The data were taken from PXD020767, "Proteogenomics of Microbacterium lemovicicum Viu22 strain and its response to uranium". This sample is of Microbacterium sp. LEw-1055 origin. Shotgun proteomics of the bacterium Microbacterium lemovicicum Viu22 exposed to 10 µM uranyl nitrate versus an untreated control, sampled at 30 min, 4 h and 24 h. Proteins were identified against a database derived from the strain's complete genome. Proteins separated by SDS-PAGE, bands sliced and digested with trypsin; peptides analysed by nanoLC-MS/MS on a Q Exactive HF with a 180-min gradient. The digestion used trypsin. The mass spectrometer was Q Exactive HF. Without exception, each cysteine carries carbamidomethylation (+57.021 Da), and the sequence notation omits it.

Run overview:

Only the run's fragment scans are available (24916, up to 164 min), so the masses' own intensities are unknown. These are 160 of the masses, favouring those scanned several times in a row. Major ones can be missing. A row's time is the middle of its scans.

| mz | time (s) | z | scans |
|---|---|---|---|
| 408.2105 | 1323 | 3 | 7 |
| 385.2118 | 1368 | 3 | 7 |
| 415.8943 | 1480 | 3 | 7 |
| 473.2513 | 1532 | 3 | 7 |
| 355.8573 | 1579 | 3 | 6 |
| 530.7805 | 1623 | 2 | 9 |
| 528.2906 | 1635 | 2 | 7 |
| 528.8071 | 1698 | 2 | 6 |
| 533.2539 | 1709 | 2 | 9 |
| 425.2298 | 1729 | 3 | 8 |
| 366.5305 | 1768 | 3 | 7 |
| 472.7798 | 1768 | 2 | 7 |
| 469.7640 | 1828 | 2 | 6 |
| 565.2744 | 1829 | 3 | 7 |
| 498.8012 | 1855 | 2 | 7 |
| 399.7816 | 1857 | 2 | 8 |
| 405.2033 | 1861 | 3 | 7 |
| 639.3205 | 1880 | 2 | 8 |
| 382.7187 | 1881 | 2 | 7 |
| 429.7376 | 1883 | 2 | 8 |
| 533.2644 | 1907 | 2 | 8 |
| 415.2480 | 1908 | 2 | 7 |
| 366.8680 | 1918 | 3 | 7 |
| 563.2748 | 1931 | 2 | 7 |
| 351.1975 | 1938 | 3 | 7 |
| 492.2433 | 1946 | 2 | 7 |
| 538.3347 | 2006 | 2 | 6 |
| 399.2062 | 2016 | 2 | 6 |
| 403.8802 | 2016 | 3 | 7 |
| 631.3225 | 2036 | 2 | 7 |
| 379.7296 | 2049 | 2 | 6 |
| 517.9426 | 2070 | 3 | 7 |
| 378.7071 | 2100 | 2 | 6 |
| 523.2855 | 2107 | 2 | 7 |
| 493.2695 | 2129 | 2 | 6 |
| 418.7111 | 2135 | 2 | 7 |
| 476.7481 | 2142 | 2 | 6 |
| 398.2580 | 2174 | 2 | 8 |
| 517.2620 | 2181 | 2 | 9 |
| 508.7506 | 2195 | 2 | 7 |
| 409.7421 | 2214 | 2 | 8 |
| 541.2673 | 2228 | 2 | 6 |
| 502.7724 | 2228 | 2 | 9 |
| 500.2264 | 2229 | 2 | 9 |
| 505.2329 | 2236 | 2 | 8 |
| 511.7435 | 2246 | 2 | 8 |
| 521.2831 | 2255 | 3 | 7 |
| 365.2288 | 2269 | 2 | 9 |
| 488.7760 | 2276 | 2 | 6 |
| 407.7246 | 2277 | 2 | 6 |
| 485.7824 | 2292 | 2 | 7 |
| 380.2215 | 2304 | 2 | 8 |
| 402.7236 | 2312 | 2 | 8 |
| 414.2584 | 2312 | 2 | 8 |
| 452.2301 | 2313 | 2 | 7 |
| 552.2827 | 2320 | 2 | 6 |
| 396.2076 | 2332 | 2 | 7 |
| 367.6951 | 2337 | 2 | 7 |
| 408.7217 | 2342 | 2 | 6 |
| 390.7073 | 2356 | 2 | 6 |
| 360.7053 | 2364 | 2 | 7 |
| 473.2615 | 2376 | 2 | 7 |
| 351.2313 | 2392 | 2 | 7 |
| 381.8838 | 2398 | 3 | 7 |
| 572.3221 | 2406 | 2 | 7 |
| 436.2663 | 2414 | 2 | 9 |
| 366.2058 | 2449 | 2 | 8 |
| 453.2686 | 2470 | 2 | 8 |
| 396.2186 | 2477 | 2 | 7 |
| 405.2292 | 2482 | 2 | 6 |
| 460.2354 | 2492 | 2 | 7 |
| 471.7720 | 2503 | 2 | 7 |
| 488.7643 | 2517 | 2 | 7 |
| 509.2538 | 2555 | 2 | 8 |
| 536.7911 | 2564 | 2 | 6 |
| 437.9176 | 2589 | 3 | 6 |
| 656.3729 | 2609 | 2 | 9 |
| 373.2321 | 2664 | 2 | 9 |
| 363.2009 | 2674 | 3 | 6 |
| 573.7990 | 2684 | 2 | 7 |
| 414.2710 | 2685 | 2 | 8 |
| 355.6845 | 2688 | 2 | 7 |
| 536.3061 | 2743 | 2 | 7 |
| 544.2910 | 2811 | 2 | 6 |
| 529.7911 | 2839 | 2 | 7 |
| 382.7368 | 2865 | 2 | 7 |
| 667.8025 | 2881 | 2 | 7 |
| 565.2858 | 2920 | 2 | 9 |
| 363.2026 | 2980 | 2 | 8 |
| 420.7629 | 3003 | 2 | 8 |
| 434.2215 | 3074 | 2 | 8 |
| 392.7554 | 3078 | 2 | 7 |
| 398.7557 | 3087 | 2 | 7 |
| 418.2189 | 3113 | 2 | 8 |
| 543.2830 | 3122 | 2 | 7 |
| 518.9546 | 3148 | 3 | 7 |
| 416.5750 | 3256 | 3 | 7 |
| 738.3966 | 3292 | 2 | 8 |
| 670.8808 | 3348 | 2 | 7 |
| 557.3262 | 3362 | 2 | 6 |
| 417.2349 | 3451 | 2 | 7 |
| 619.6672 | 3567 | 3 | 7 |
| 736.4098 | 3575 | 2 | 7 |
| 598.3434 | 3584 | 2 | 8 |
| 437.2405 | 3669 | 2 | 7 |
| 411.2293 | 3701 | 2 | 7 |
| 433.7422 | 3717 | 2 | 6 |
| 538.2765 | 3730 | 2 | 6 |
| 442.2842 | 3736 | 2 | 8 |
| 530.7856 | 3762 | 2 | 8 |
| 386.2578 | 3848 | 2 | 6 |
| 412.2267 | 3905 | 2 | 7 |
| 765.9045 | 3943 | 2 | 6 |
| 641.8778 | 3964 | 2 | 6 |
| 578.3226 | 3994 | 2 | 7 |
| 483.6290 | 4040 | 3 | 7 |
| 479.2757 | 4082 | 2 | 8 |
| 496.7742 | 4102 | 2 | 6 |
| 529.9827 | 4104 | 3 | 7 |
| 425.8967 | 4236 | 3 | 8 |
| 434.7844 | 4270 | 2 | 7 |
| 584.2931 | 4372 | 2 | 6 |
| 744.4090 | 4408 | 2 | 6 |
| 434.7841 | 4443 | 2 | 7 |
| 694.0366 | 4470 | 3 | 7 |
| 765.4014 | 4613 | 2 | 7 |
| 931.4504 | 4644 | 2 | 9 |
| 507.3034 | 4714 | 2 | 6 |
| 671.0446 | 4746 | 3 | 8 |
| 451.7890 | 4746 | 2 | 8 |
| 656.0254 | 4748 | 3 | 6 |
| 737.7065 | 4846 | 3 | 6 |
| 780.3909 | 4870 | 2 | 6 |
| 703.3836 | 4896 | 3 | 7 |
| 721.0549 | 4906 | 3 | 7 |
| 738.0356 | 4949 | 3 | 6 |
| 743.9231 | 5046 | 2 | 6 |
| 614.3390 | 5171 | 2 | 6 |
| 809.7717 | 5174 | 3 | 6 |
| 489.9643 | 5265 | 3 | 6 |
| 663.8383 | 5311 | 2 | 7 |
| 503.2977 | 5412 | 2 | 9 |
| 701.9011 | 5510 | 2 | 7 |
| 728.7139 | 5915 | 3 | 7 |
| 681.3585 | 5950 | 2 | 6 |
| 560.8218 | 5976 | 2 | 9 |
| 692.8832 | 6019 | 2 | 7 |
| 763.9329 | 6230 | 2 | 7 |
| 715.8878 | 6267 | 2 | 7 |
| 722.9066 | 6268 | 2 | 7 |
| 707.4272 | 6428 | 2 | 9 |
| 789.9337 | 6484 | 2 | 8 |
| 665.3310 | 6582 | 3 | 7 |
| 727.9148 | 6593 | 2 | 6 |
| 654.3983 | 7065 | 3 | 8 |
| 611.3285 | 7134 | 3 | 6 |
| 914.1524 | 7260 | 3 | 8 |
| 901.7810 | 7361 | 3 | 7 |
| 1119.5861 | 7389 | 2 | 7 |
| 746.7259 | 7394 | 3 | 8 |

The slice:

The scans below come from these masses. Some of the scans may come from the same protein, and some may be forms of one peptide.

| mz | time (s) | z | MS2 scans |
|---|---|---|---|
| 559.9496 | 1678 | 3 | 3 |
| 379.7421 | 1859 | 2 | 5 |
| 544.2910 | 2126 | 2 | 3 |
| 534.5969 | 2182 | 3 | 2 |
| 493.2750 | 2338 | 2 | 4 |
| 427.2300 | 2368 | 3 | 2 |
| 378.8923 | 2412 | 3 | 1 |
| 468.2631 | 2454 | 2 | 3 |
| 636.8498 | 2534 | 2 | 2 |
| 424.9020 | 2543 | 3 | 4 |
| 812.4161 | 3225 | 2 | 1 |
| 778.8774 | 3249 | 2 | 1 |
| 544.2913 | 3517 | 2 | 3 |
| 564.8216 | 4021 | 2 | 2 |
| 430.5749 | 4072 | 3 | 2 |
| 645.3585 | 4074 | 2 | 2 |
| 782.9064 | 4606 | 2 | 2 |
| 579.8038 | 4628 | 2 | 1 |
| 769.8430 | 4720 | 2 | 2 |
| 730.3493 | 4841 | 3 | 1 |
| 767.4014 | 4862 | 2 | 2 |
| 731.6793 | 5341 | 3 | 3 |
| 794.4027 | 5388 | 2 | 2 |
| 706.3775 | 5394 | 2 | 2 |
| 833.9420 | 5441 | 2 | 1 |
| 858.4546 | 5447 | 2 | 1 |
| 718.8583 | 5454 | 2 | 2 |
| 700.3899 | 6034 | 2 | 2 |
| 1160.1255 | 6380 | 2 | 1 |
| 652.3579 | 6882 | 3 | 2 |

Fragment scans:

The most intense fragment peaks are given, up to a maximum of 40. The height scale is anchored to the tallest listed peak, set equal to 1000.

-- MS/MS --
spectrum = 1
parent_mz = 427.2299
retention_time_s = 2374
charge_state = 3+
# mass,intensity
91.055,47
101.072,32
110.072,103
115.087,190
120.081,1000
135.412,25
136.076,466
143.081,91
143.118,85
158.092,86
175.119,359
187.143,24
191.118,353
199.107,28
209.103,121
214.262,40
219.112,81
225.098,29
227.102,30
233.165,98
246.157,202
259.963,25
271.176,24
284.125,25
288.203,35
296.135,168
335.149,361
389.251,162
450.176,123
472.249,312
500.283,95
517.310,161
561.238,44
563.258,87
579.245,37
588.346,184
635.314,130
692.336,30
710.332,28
Best candidate: AHSPEGLAQTLR, 99%
Peak assignments: 175.119 (y1), 588.346 (y5), 296.135 (b3), 389.251 (y3), 517.310 (y4), 209.103 (b2), 110.072 (immonium H), 500.283 (y4-NH3), 158.092 (y1-NH3), 561.238 (b6-H2O), 288.203 (y2), 101.072 (immonium Q), 692.336 (b7), 284.125 (int PEG), 271.176 (y2-NH3)

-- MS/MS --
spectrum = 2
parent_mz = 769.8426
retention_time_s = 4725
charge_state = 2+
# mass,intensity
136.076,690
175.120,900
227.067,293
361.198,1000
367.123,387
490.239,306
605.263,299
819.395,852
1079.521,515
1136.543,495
Best candidate: EDGTGPYTLDEWR, 99%
Peak assignments: 361.198 (y2), 175.120 (y1), 819.395 (y6), 136.076 (immonium Y), 1079.521 (y8), 1136.543 (y9), 490.239 (y3), 605.263 (y4), 227.067 (b2-H2O)

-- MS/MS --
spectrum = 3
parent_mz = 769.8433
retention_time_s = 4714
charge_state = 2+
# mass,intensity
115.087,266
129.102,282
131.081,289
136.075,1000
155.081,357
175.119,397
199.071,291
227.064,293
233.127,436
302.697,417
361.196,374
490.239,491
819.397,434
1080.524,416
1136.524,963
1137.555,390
Same precursor as scan 2 and at about the same time. Recurring here: that scan's y1, y2, y3, y6 and y9.
Best candidate: EDGTGPYTLDEWR, 90%
Peak assignments: 136.075 (immonium Y), 1136.524 (y9), 490.239 (y3), 819.397 (y6), 175.119 (y1), 361.196 (y2), 155.081 (int GP), 227.064 (b2-H2O)

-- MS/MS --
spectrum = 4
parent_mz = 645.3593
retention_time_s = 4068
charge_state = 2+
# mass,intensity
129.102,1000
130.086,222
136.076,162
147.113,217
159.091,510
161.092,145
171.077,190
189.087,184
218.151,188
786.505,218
Best candidate: TSEWVLKDLAK, 90%
Protein: NADH dehydrogenase (NS220_12280, A0A147EVG0, Microbacterium testaceum)
Peak assignments: 129.102 (y1-H2O), 159.091 (immonium W), 130.086 (y1-NH3), 786.505 (y7), 147.113 (y1), 171.077 (b2-H2O), 218.151 (y2), 189.087 (b2), 161.092 (a2)

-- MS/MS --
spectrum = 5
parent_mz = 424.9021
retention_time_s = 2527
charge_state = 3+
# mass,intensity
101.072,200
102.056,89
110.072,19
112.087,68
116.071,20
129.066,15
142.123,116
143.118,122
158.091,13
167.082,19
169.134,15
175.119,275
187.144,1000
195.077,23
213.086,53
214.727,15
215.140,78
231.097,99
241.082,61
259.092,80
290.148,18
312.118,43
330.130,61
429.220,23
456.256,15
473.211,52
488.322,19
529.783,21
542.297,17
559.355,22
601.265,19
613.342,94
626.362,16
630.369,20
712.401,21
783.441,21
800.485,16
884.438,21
Best candidate: TIEEAVAIRDR, 99%
Protein: NADH dehydrogenase (NS220_12280, A0A147EVG0, Microbacterium testaceum)
Peak assignments: 187.144 (a2), 175.119 (y1), 231.097 (int EE-CO), 613.342 (y5-NH3), 102.056 (immonium E), 259.092 (int EE), 215.140 (b2), 112.087 (immonium R-NH3), 330.130 (int EEA), 241.082 (int EE-H2O), 312.118 (int EEA-H2O), 429.220 (y3-NH3), 529.783 (y9²⁺), 783.441 (y7-NH3), 712.401 (y6-NH3), 630.369 (y5), 290.148 (y2), 542.297 (y4-NH3), 800.485 (y7), 456.256 (y8-H2O²⁺), 158.091 (y1-NH3)

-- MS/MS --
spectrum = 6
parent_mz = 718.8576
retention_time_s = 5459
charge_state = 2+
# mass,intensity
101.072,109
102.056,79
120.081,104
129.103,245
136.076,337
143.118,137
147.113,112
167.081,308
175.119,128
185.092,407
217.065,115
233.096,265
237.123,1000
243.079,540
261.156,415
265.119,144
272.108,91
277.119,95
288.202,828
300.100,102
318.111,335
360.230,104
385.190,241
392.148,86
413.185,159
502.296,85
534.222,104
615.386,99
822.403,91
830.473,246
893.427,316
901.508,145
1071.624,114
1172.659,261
Best candidate: EMGLLAADEFVNK, 99%
Protein: Aldehyde dehydrogenase family protein (MTE01_23880, A0A4Y3QP49, Microbacterium testaceum)
Peak assignments: 243.079 (b2-H2O), 261.156 (y2), 318.111 (b3), 893.427 (y8), 233.096 (a2), 129.103 (y1-H2O), 413.185 (b4-H2O), 147.113 (y1), 120.081 (immonium F), 360.230 (y3), 300.100 (b3-H2O), 822.403 (y7), 392.148 (int DEF), 102.056 (a1)
Looks chimeric with: TYTGLASQLVDLR/2 at m/z 718.89, with 175.119 (y1), 265.119 (b2), 288.202 (y2), 502.296 (y4), 615.386 (y5), 830.473 (y7), 901.508 (y8), 1172.659 (y11)

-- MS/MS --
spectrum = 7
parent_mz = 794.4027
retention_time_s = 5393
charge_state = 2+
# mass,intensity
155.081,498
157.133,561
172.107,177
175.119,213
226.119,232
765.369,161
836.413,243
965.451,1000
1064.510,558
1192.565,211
Best candidate: ALGGPGAVEAMWTTAR, 90%
Peak assignments: 965.451 (y8), 157.133 (a2), 1064.510 (y9), 155.081 (int GP), 836.413 (y7), 226.119 (int PGA), 175.119 (y1), 1192.565 (y11), 765.369 (y6)

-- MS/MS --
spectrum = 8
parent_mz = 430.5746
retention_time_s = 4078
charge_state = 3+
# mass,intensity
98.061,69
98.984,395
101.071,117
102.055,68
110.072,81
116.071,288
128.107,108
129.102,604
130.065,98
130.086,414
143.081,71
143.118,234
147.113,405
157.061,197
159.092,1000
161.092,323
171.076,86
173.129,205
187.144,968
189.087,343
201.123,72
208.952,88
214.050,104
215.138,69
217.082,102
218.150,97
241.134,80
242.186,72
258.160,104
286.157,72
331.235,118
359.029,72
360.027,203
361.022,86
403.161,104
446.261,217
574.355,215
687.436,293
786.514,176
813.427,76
The same neutral mass as scan 4, at another charge and at about the same time. Shared peaks include scan 4's b2, y1, y2 and y7.
Best candidate: TSEWVLKDLAK, 99%
Protein: NADH dehydrogenase (NS220_12280, A0A147EVG0, Microbacterium testaceum)
Peak assignments: 159.092 (immonium W), 129.102 (y1-H2O), 130.086 (y1-NH3), 147.113 (y1), 189.087 (b2), 161.092 (a2), 687.436 (y6), 446.261 (y4), 574.355 (y5), 786.514 (y7), 331.235 (y3), 258.160 (int WV-CO), 403.161 (int SEW), 217.082 (int SE), 218.150 (y2), 171.076 (b2-H2O), 201.123 (y2-NH3), 286.157 (int WV), 242.186 (int LK), 102.055 (immonium E)

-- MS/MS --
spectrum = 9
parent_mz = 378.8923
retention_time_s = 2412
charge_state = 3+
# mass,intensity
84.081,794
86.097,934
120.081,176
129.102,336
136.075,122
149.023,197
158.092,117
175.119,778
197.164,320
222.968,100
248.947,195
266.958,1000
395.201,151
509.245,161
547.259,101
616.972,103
Best candidate: KILISANGYR, 90%
Peak assignments: 86.097 (immonium L/I), 84.081 (immonium K-NH3), 175.119 (y1), 509.245 (y4), 395.201 (y3), 136.075 (immonium Y), 158.092 (y1-NH3)

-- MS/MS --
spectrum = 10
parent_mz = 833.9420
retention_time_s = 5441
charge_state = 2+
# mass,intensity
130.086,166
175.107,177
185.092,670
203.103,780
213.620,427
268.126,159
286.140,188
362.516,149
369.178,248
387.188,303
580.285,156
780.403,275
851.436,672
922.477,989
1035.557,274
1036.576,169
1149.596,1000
Best candidate: TTTTINLAASLANYGR, 90%
Peak assignments: 1149.596 (y11), 922.477 (y9), 203.103 (b2), 851.436 (y8), 185.092 (b2-H2O), 387.188 (b4-H2O), 780.403 (y7), 1035.557 (y10), 286.140 (b3-H2O), 175.107 (a2), 580.285 (y5)

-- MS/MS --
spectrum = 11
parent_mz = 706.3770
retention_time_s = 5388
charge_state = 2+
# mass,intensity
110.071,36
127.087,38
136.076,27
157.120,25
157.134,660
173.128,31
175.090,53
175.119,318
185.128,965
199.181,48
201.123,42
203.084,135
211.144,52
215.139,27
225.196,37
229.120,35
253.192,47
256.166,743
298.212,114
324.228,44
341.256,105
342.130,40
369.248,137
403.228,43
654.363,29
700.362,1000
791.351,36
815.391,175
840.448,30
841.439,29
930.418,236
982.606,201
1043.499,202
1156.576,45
Best candidate: ALALLDDPAELDR, 99%
Peak assignments: 700.362 (y6), 185.128 (b2), 256.166 (b3), 157.134 (a2), 175.119 (y1), 930.418 (y8), 1043.499 (y9), 815.391 (y7), 369.248 (b4), 298.212 (int LAL), 341.256 (a4), 1156.576 (y10), 403.228 (y3), 201.123 (int LD-CO), 229.120 (int LD)

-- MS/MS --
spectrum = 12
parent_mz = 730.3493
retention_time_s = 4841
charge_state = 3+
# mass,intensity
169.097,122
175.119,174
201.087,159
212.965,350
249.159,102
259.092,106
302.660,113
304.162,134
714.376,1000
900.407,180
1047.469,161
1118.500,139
Best candidate: ELAREDDAFAEEVPALEER, 90%
Peak assignments: 714.376 (y6), 900.407 (b8), 175.119 (y1), 1047.469 (b9), 201.087 (int AE), 1118.500 (b10), 304.162 (y2), 169.097 (int PA), 259.092 (int EE)

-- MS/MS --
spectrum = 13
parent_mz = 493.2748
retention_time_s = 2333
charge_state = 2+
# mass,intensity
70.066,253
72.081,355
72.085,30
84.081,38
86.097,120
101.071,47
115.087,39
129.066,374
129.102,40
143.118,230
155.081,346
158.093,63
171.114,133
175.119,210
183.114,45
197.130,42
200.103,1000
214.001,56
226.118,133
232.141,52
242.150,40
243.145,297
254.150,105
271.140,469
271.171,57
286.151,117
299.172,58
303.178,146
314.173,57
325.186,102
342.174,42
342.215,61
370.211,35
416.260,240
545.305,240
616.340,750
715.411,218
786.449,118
Best candidate: AGAAVAEIAGR, 99%
Protein: Aldehyde dehydrogenase family protein (MTE01_23880, A0A4Y3QP49, Microbacterium testaceum)
Peak assignments: 200.103 (b3), 616.340 (y6), 271.140 (b4), 129.066 (b2), 72.081 (immonium V), 243.145 (a4), 416.260 (y4), 545.305 (y5), 143.118 (int AV-CO), 715.411 (y7), 175.119 (y1), 303.178 (y3), 171.114 (int AV), 86.097 (immonium L/I), 786.449 (y8), 286.151 (y3-NH3), 158.093 (y1-NH3), 342.215 (a5), 299.172 (int GAAV), 314.173 (int AEI), 232.141 (y2), 101.071 (a2), 242.150 (int AAV), 370.211 (b5)

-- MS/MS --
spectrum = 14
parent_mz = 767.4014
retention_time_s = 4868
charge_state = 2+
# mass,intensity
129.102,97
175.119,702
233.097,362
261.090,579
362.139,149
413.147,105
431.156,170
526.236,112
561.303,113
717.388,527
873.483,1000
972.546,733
Best candidate: METSIVGVGVGITDR, 99%
Protein: Ribosome hibernation promoting factor (raiA, A0AAD3X458, Microbacterium maritypicum)
Peak assignments: 873.483 (y9), 972.546 (y10), 175.119 (y1), 261.090 (b2), 717.388 (y7), 233.097 (a2), 431.156 (b4-H2O), 362.139 (b3), 561.303 (y5)

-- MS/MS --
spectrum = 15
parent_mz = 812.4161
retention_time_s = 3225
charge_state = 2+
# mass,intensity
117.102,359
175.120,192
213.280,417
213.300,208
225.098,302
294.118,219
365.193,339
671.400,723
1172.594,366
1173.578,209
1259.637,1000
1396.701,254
Best candidate: VQHSSDLADIHFVR, 90%
Peak assignments: 1259.637 (y11), 671.400 (y5), 1172.594 (y10), 365.193 (b3), 225.098 (int HS), 1396.701 (y12), 175.120 (y1)

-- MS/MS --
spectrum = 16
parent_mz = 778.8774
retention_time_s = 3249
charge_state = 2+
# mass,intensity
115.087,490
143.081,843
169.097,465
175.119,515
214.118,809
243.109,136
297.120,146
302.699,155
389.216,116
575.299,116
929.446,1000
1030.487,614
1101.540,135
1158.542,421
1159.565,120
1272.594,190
Best candidate: AAAANGATPQEWVDR, 99%
Peak assignments: 929.446 (y7), 143.081 (b2), 214.118 (b3), 1030.487 (y8), 175.119 (y1), 115.087 (a2), 1158.542 (y10), 1272.594 (y11), 243.109 (int ANG), 1101.540 (y9), 575.299 (y4), 389.216 (y3)

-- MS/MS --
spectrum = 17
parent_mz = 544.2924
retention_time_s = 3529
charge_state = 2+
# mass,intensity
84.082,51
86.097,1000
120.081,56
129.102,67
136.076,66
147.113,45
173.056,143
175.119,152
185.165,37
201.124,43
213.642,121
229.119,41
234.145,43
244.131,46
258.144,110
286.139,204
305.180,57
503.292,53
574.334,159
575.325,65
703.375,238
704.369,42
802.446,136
Best candidate: DGLVEASGALR, 99%
Protein: Fumarate hydratase class II (aspA, A0A147F4C5, Microbacterium testaceum)
Peak assignments: 86.097 (immonium L/I), 703.375 (y7), 286.139 (b3), 574.334 (y6), 175.119 (y1), 173.056 (b2), 802.446 (y8), 258.144 (a3), 503.292 (y5), 201.124 (int VE-CO), 229.119 (int VE)

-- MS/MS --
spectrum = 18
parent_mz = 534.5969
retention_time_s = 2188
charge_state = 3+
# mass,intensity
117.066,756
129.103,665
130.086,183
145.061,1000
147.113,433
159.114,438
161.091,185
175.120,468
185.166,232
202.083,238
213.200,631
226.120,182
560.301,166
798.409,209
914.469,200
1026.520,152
Best candidate: SGGSTSVDITHQGIDK, 90%
Peak assignments: 145.061 (b2), 117.066 (a2), 129.103 (y1-H2O), 147.113 (y1), 202.083 (b3), 798.409 (y7), 130.086 (y1-NH3), 560.301 (y5), 1026.520 (y9)

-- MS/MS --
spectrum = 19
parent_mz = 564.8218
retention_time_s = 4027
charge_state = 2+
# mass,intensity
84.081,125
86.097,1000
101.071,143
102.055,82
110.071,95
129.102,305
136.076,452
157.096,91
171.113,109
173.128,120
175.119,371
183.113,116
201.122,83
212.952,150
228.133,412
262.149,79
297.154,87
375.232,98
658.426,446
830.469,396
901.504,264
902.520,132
Best candidate: AGVAGDGLLLSR, 99%
Peak assignments: 86.097 (immonium L/I), 658.426 (y6), 228.133 (b3), 830.469 (y8), 175.119 (y1), 129.102 (int GV-CO), 901.504 (y9), 101.071 (a2), 173.128 (int LS-CO), 183.113 (int LS-H2O), 171.113 (int VA), 375.232 (y3), 157.096 (int GV), 201.122 (int LS), 262.149 (y2)

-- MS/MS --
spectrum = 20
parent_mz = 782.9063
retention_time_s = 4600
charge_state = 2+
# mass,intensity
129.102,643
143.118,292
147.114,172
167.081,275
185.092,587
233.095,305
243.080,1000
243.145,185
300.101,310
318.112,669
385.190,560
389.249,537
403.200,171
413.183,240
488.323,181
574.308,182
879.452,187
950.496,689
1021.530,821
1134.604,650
Compared with scan 6, this peptide measures about 128.10 Da heavier. Shared peaks include that scan's b3 and y1. Moved by the same mass: that scan's y2 to 389.249 (y3 here), y3 to 488.323 (y4 here), y7 to 950.496 (y8 here), y8 to 1021.530 (y9 here).
Best candidate: EMGLLAADEFVNKK, 99%
Protein: Aldehyde dehydrogenase family protein (MTE01_23880, A0A4Y3QP49, Microbacterium testaceum)
Peak assignments: 243.080 (b2-H2O), 1021.530 (y9), 950.496 (y8), 318.112 (b3), 1134.604 (y10), 129.102 (y1-H2O), 389.249 (y3), 300.101 (b3-H2O), 233.095 (a2), 413.183 (b4-H2O), 879.452 (y7), 243.145 (int NK), 488.323 (y4), 147.114 (y1)

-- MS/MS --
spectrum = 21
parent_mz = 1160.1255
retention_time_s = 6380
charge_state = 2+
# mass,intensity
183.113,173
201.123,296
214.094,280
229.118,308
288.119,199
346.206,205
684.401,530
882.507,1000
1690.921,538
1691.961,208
Best candidate: EVLSEAPGVVLDEVPTPLQAAGK, 60%; else other, 40%
Peak assignments: 882.507 (y9), 1690.921 (y17), 684.401 (y7), 229.118 (b2), 201.123 (a2), 346.206 (y4), 288.119 (int SEA)

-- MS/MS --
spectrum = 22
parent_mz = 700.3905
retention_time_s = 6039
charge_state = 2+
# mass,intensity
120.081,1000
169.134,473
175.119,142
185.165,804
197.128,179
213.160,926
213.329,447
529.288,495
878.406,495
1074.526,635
Best candidate: IVLPVAYDAWPR, 90%
Peak assignments: 213.160 (b2), 185.165 (a2), 1074.526 (y9), 529.288 (y4), 878.406 (y7), 169.134 (int PV-CO), 197.128 (int PV), 175.119 (y1)

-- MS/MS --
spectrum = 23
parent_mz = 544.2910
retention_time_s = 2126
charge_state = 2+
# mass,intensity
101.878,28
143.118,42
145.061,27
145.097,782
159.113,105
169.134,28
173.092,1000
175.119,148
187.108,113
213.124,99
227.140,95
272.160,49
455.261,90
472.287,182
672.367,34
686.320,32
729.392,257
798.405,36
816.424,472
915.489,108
Best candidate: TAVSGEAPSIR, 99%
Peak assignments: 173.092 (b2), 145.097 (a2), 816.424 (y8), 729.392 (y7), 472.287 (y4), 175.119 (y1), 187.108 (int VS), 915.489 (y9), 159.113 (int VS-CO), 455.261 (y4-NH3), 272.160 (b3), 798.405 (y8-H2O), 672.367 (y6), 145.061 (int SG)

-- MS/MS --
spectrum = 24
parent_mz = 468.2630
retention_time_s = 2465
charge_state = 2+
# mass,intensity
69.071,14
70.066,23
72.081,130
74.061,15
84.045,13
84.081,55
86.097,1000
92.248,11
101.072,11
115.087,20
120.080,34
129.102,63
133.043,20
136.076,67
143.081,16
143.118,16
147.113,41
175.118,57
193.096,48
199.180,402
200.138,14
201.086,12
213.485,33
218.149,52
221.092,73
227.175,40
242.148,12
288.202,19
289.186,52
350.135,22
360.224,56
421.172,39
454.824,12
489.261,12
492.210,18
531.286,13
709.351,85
Best candidate: LIGYEAAAK, 90%; else IIGYEAAAK, 10%
Mass alone cannot separate the I and L versions.
Protein: a variant or close relative of Fumarate hydratase class II (aspA, A0A147F4C5, Microbacterium testaceum)
Peak assignments under the best match: 86.097 (immonium L/I), 199.180 (a2), 709.351 (y7), 221.092 (int GY), 136.076 (immonium Y), 129.102 (y1-H2O), 360.224 (y4), 84.081 (immonium K-NH3), 218.149 (y2), 289.186 (y3), 193.096 (int GY-CO), 147.113 (y1), 227.175 (b2), 421.172 (int GYEA), 350.135 (int GYE), 115.087 (int AA-CO), 143.081 (int AA), 200.138 (y2-H2O), 84.045 (immonium E-H2O), 489.261 (y5), 201.086 (int EA)

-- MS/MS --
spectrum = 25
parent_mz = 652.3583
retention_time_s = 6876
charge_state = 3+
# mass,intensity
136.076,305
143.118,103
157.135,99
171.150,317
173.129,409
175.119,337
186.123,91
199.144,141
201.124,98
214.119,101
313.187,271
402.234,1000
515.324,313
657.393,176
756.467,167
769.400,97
Best candidate: VVNVWDAVSASAVAALPGTK, 90%
Peak assignments: 402.234 (y4), 171.150 (a2), 515.324 (y5), 313.187 (b3), 657.393 (y7), 756.467 (y8), 199.144 (b2), 214.119 (int VN), 186.123 (int VN-CO)

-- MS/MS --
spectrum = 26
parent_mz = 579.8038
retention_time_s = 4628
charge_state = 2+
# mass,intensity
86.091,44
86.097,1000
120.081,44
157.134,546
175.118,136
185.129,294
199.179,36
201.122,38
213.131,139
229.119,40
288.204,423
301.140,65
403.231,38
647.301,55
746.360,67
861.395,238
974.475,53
Best candidate: ALIDVEDDIR, 99%
Peak assignments: 86.097 (immonium L/I), 157.134 (a2), 288.204 (y2), 185.129 (b2), 861.395 (y7), 175.118 (y1), 746.360 (y6), 647.301 (y5), 974.475 (y8), 229.119 (int ID), 201.122 (int ID-CO), 403.231 (y3)

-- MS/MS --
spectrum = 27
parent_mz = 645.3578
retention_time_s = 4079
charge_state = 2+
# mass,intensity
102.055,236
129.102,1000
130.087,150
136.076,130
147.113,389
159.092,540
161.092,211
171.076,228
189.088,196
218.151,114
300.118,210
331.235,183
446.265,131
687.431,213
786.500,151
The same neutral mass as scan 8, in a different charge state and at about the same time. Recurring here: scan 8's b2, y1, y2, y3, y4, y6 and y7.
Best candidate: TSEWVLKDLAK, 99%
Protein: NADH dehydrogenase (NS220_12280, A0A147EVG0, Microbacterium testaceum)
Peak assignments: 129.102 (y1-H2O), 159.092 (immonium W), 147.113 (y1), 102.055 (immonium E), 171.076 (b2-H2O), 687.431 (y6), 161.092 (a2), 300.118 (b3-H2O), 189.088 (b2), 331.235 (y3), 786.500 (y7), 130.087 (y1-NH3), 446.265 (y4), 218.151 (y2)

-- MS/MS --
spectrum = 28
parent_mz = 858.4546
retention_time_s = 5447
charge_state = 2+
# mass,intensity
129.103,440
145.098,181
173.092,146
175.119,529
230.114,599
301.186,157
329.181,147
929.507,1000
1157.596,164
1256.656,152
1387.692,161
Best candidate: TAGVMVEVPSSALLADR, 90%
Protein: Phosphoenolpyruvate-protein phosphotransferase (MTE01_03030, A0A4Y3QIM5, Microbacterium testaceum)
Peak assignments: 929.507 (y9), 230.114 (b3), 175.119 (y1), 145.098 (a2), 301.186 (a4), 329.181 (b4), 173.092 (b2)

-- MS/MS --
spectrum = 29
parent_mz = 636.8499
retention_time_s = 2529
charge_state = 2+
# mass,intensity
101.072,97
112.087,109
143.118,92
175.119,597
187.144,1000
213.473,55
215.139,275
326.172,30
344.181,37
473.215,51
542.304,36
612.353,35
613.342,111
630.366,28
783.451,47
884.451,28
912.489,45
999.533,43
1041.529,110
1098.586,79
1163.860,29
Same neutral mass as scan 5, at another charge and at about the same time. Recurring here: that scan's b2, y1 and y5.
Best candidate: TIEEAVAIRDR, 99%
Protein: NADH dehydrogenase (NS220_12280, A0A147EVG0, Microbacterium testaceum)
Peak assignments: 187.144 (a2), 175.119 (y1), 215.139 (b2), 613.342 (y5-NH3), 1041.529 (y9-NH3), 112.087 (immonium R-NH3), 1098.586 (b10), 783.451 (y7-NH3), 912.489 (y8-NH3), 344.181 (b3), 542.304 (y4-NH3), 612.353 (y5-H2O), 326.172 (b3-H2O), 630.366 (y5)

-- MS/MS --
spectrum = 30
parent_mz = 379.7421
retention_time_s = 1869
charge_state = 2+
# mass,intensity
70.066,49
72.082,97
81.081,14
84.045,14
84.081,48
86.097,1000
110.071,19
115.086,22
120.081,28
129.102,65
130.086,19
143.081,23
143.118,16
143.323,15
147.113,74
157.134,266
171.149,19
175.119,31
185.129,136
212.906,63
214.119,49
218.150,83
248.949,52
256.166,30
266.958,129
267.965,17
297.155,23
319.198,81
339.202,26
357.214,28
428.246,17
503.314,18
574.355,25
Best candidate: LAAALTAK, 99%
Peak assignments: 86.097 (immonium L/I), 157.134 (a2), 185.129 (b2), 218.150 (y2), 319.198 (y3), 147.113 (y1), 129.102 (y1-H2O), 214.119 (int AAA), 84.081 (immonium K-NH3), 256.166 (b3), 357.214 (int AALT), 574.355 (y6), 143.081 (int AA), 115.086 (int AA-CO), 130.086 (y1-NH3), 503.314 (y5)

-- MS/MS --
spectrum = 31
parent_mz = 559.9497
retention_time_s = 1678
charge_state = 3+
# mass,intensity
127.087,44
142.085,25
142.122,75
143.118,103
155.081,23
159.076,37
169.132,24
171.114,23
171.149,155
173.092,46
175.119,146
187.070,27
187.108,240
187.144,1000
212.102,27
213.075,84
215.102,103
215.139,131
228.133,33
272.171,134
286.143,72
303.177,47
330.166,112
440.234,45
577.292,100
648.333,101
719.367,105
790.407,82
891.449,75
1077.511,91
Best candidate: TIDVATGETAAAHHQR, 99%
Peak assignments: 187.144 (a2), 187.108 (int DV-CO), 175.119 (y1), 215.139 (b2), 330.166 (b3), 719.367 (y6), 215.102 (int DV), 143.118 (int VA-CO), 648.333 (y5), 577.292 (y4), 1077.511 (y10), 790.407 (y7), 891.449 (y8), 303.177 (y2), 173.092 (int AT), 440.234 (y3), 159.076 (int TG), 187.070 (int GE), 171.114 (int VA), 155.081 (int AT-H2O)

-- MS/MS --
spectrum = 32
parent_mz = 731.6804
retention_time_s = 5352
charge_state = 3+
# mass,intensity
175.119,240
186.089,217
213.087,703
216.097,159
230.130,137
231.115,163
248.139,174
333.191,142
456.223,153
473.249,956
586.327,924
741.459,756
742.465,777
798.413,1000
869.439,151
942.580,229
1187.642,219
Best candidate: SAGFNTALGDEGGFAPDLPSNR, 90%
Peak assignments: 798.413 (y7), 473.249 (y4), 586.327 (y5), 213.087 (int PD), 175.119 (y1), 216.097 (b3), 456.223 (y4-NH3), 869.439 (y8)

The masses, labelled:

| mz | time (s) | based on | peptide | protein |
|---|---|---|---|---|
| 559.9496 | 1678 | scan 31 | TIDVATGETAAAHHQR | - |
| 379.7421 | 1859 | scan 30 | LAAALTAK | - |
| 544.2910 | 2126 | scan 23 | TAVSGEAPSIR | - |
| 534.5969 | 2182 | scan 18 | SGGSTSVDITHQGIDK | - |
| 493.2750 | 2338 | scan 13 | AGAAVAEIAGR | Aldehyde dehydrogenase family protein (A0A4Y3QP49) |
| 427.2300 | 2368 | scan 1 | AHSPEGLAQTLR | - |
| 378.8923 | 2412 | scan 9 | KILISANGYR | - |
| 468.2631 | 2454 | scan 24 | LIGYEAAAK | a variant or close relative of aspA |
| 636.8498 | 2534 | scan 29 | TIEEAVAIRDR | NADH dehydrogenase (A0A147EVG0) |
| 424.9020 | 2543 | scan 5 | TIEEAVAIRDR | NADH dehydrogenase (A0A147EVG0) |
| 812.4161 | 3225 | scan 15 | VQHSSDLADIHFVR | - |
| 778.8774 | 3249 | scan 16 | AAAANGATPQEWVDR | - |
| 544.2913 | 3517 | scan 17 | DGLVEASGALR | aspA |
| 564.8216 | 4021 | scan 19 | AGVAGDGLLLSR | - |
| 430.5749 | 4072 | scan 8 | TSEWVLKDLAK | NADH dehydrogenase (A0A147EVG0) |
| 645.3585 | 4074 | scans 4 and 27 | TSEWVLKDLAK | NADH dehydrogenase (A0A147EVG0) |
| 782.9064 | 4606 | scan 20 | EMGLLAADEFVNKK | Aldehyde dehydrogenase family protein (A0A4Y3QP49) |
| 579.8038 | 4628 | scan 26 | ALIDVEDDIR | - |
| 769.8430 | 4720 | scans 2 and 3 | EDGTGPYTLDEWR | - |
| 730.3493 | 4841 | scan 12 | ELAREDDAFAEEVPALEER | - |
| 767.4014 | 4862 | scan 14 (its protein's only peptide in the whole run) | METSIVGVGVGITDR | raiA (rests on one peptide) |
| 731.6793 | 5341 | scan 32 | SAGFNTALGDEGGFAPDLPSNR | - |
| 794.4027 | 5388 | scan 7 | ALGGPGAVEAMWTTAR | - |
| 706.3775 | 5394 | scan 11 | ALALLDDPAELDR | - |
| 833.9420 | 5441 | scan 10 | TTTTINLAASLANYGR | - |
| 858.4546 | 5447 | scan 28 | TAGVMVEVPSSALLADR | Phosphoenolpyruvate-protein phosphotransferase (A0A4Y3QIM5) |
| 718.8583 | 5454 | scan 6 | EMGLLAADEFVNK | Aldehyde dehydrogenase family protein (A0A4Y3QP49) |
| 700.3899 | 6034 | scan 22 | IVLPVAYDAWPR | - |
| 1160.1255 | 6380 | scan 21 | EVLSEAPGVVLDEVPTPLQAAGK (uncertain) | - |
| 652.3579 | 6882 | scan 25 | VVNVWDAVSASAVAALPGTK | - |

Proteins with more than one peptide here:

- Scans 4, 5, 8, 27 and 29: 2 peptides of NADH dehydrogenase (NS220_12280, A0A147EVG0, Microbacterium testaceum). These scans cover residues 130-140 and 217-227 of its 461 residues.
- Scans 6, 13 and 20: 3 peptides of Aldehyde dehydrogenase family protein (MTE01_23880, A0A4Y3QP49, Microbacterium testaceum). These scans cover residues 212-222 and 435-448 of its 453 residues.
- Scans 17 and 24: 2 peptides of Fumarate hydratase class II (aspA, A0A147F4C5, Microbacterium testaceum) or of its close relatives.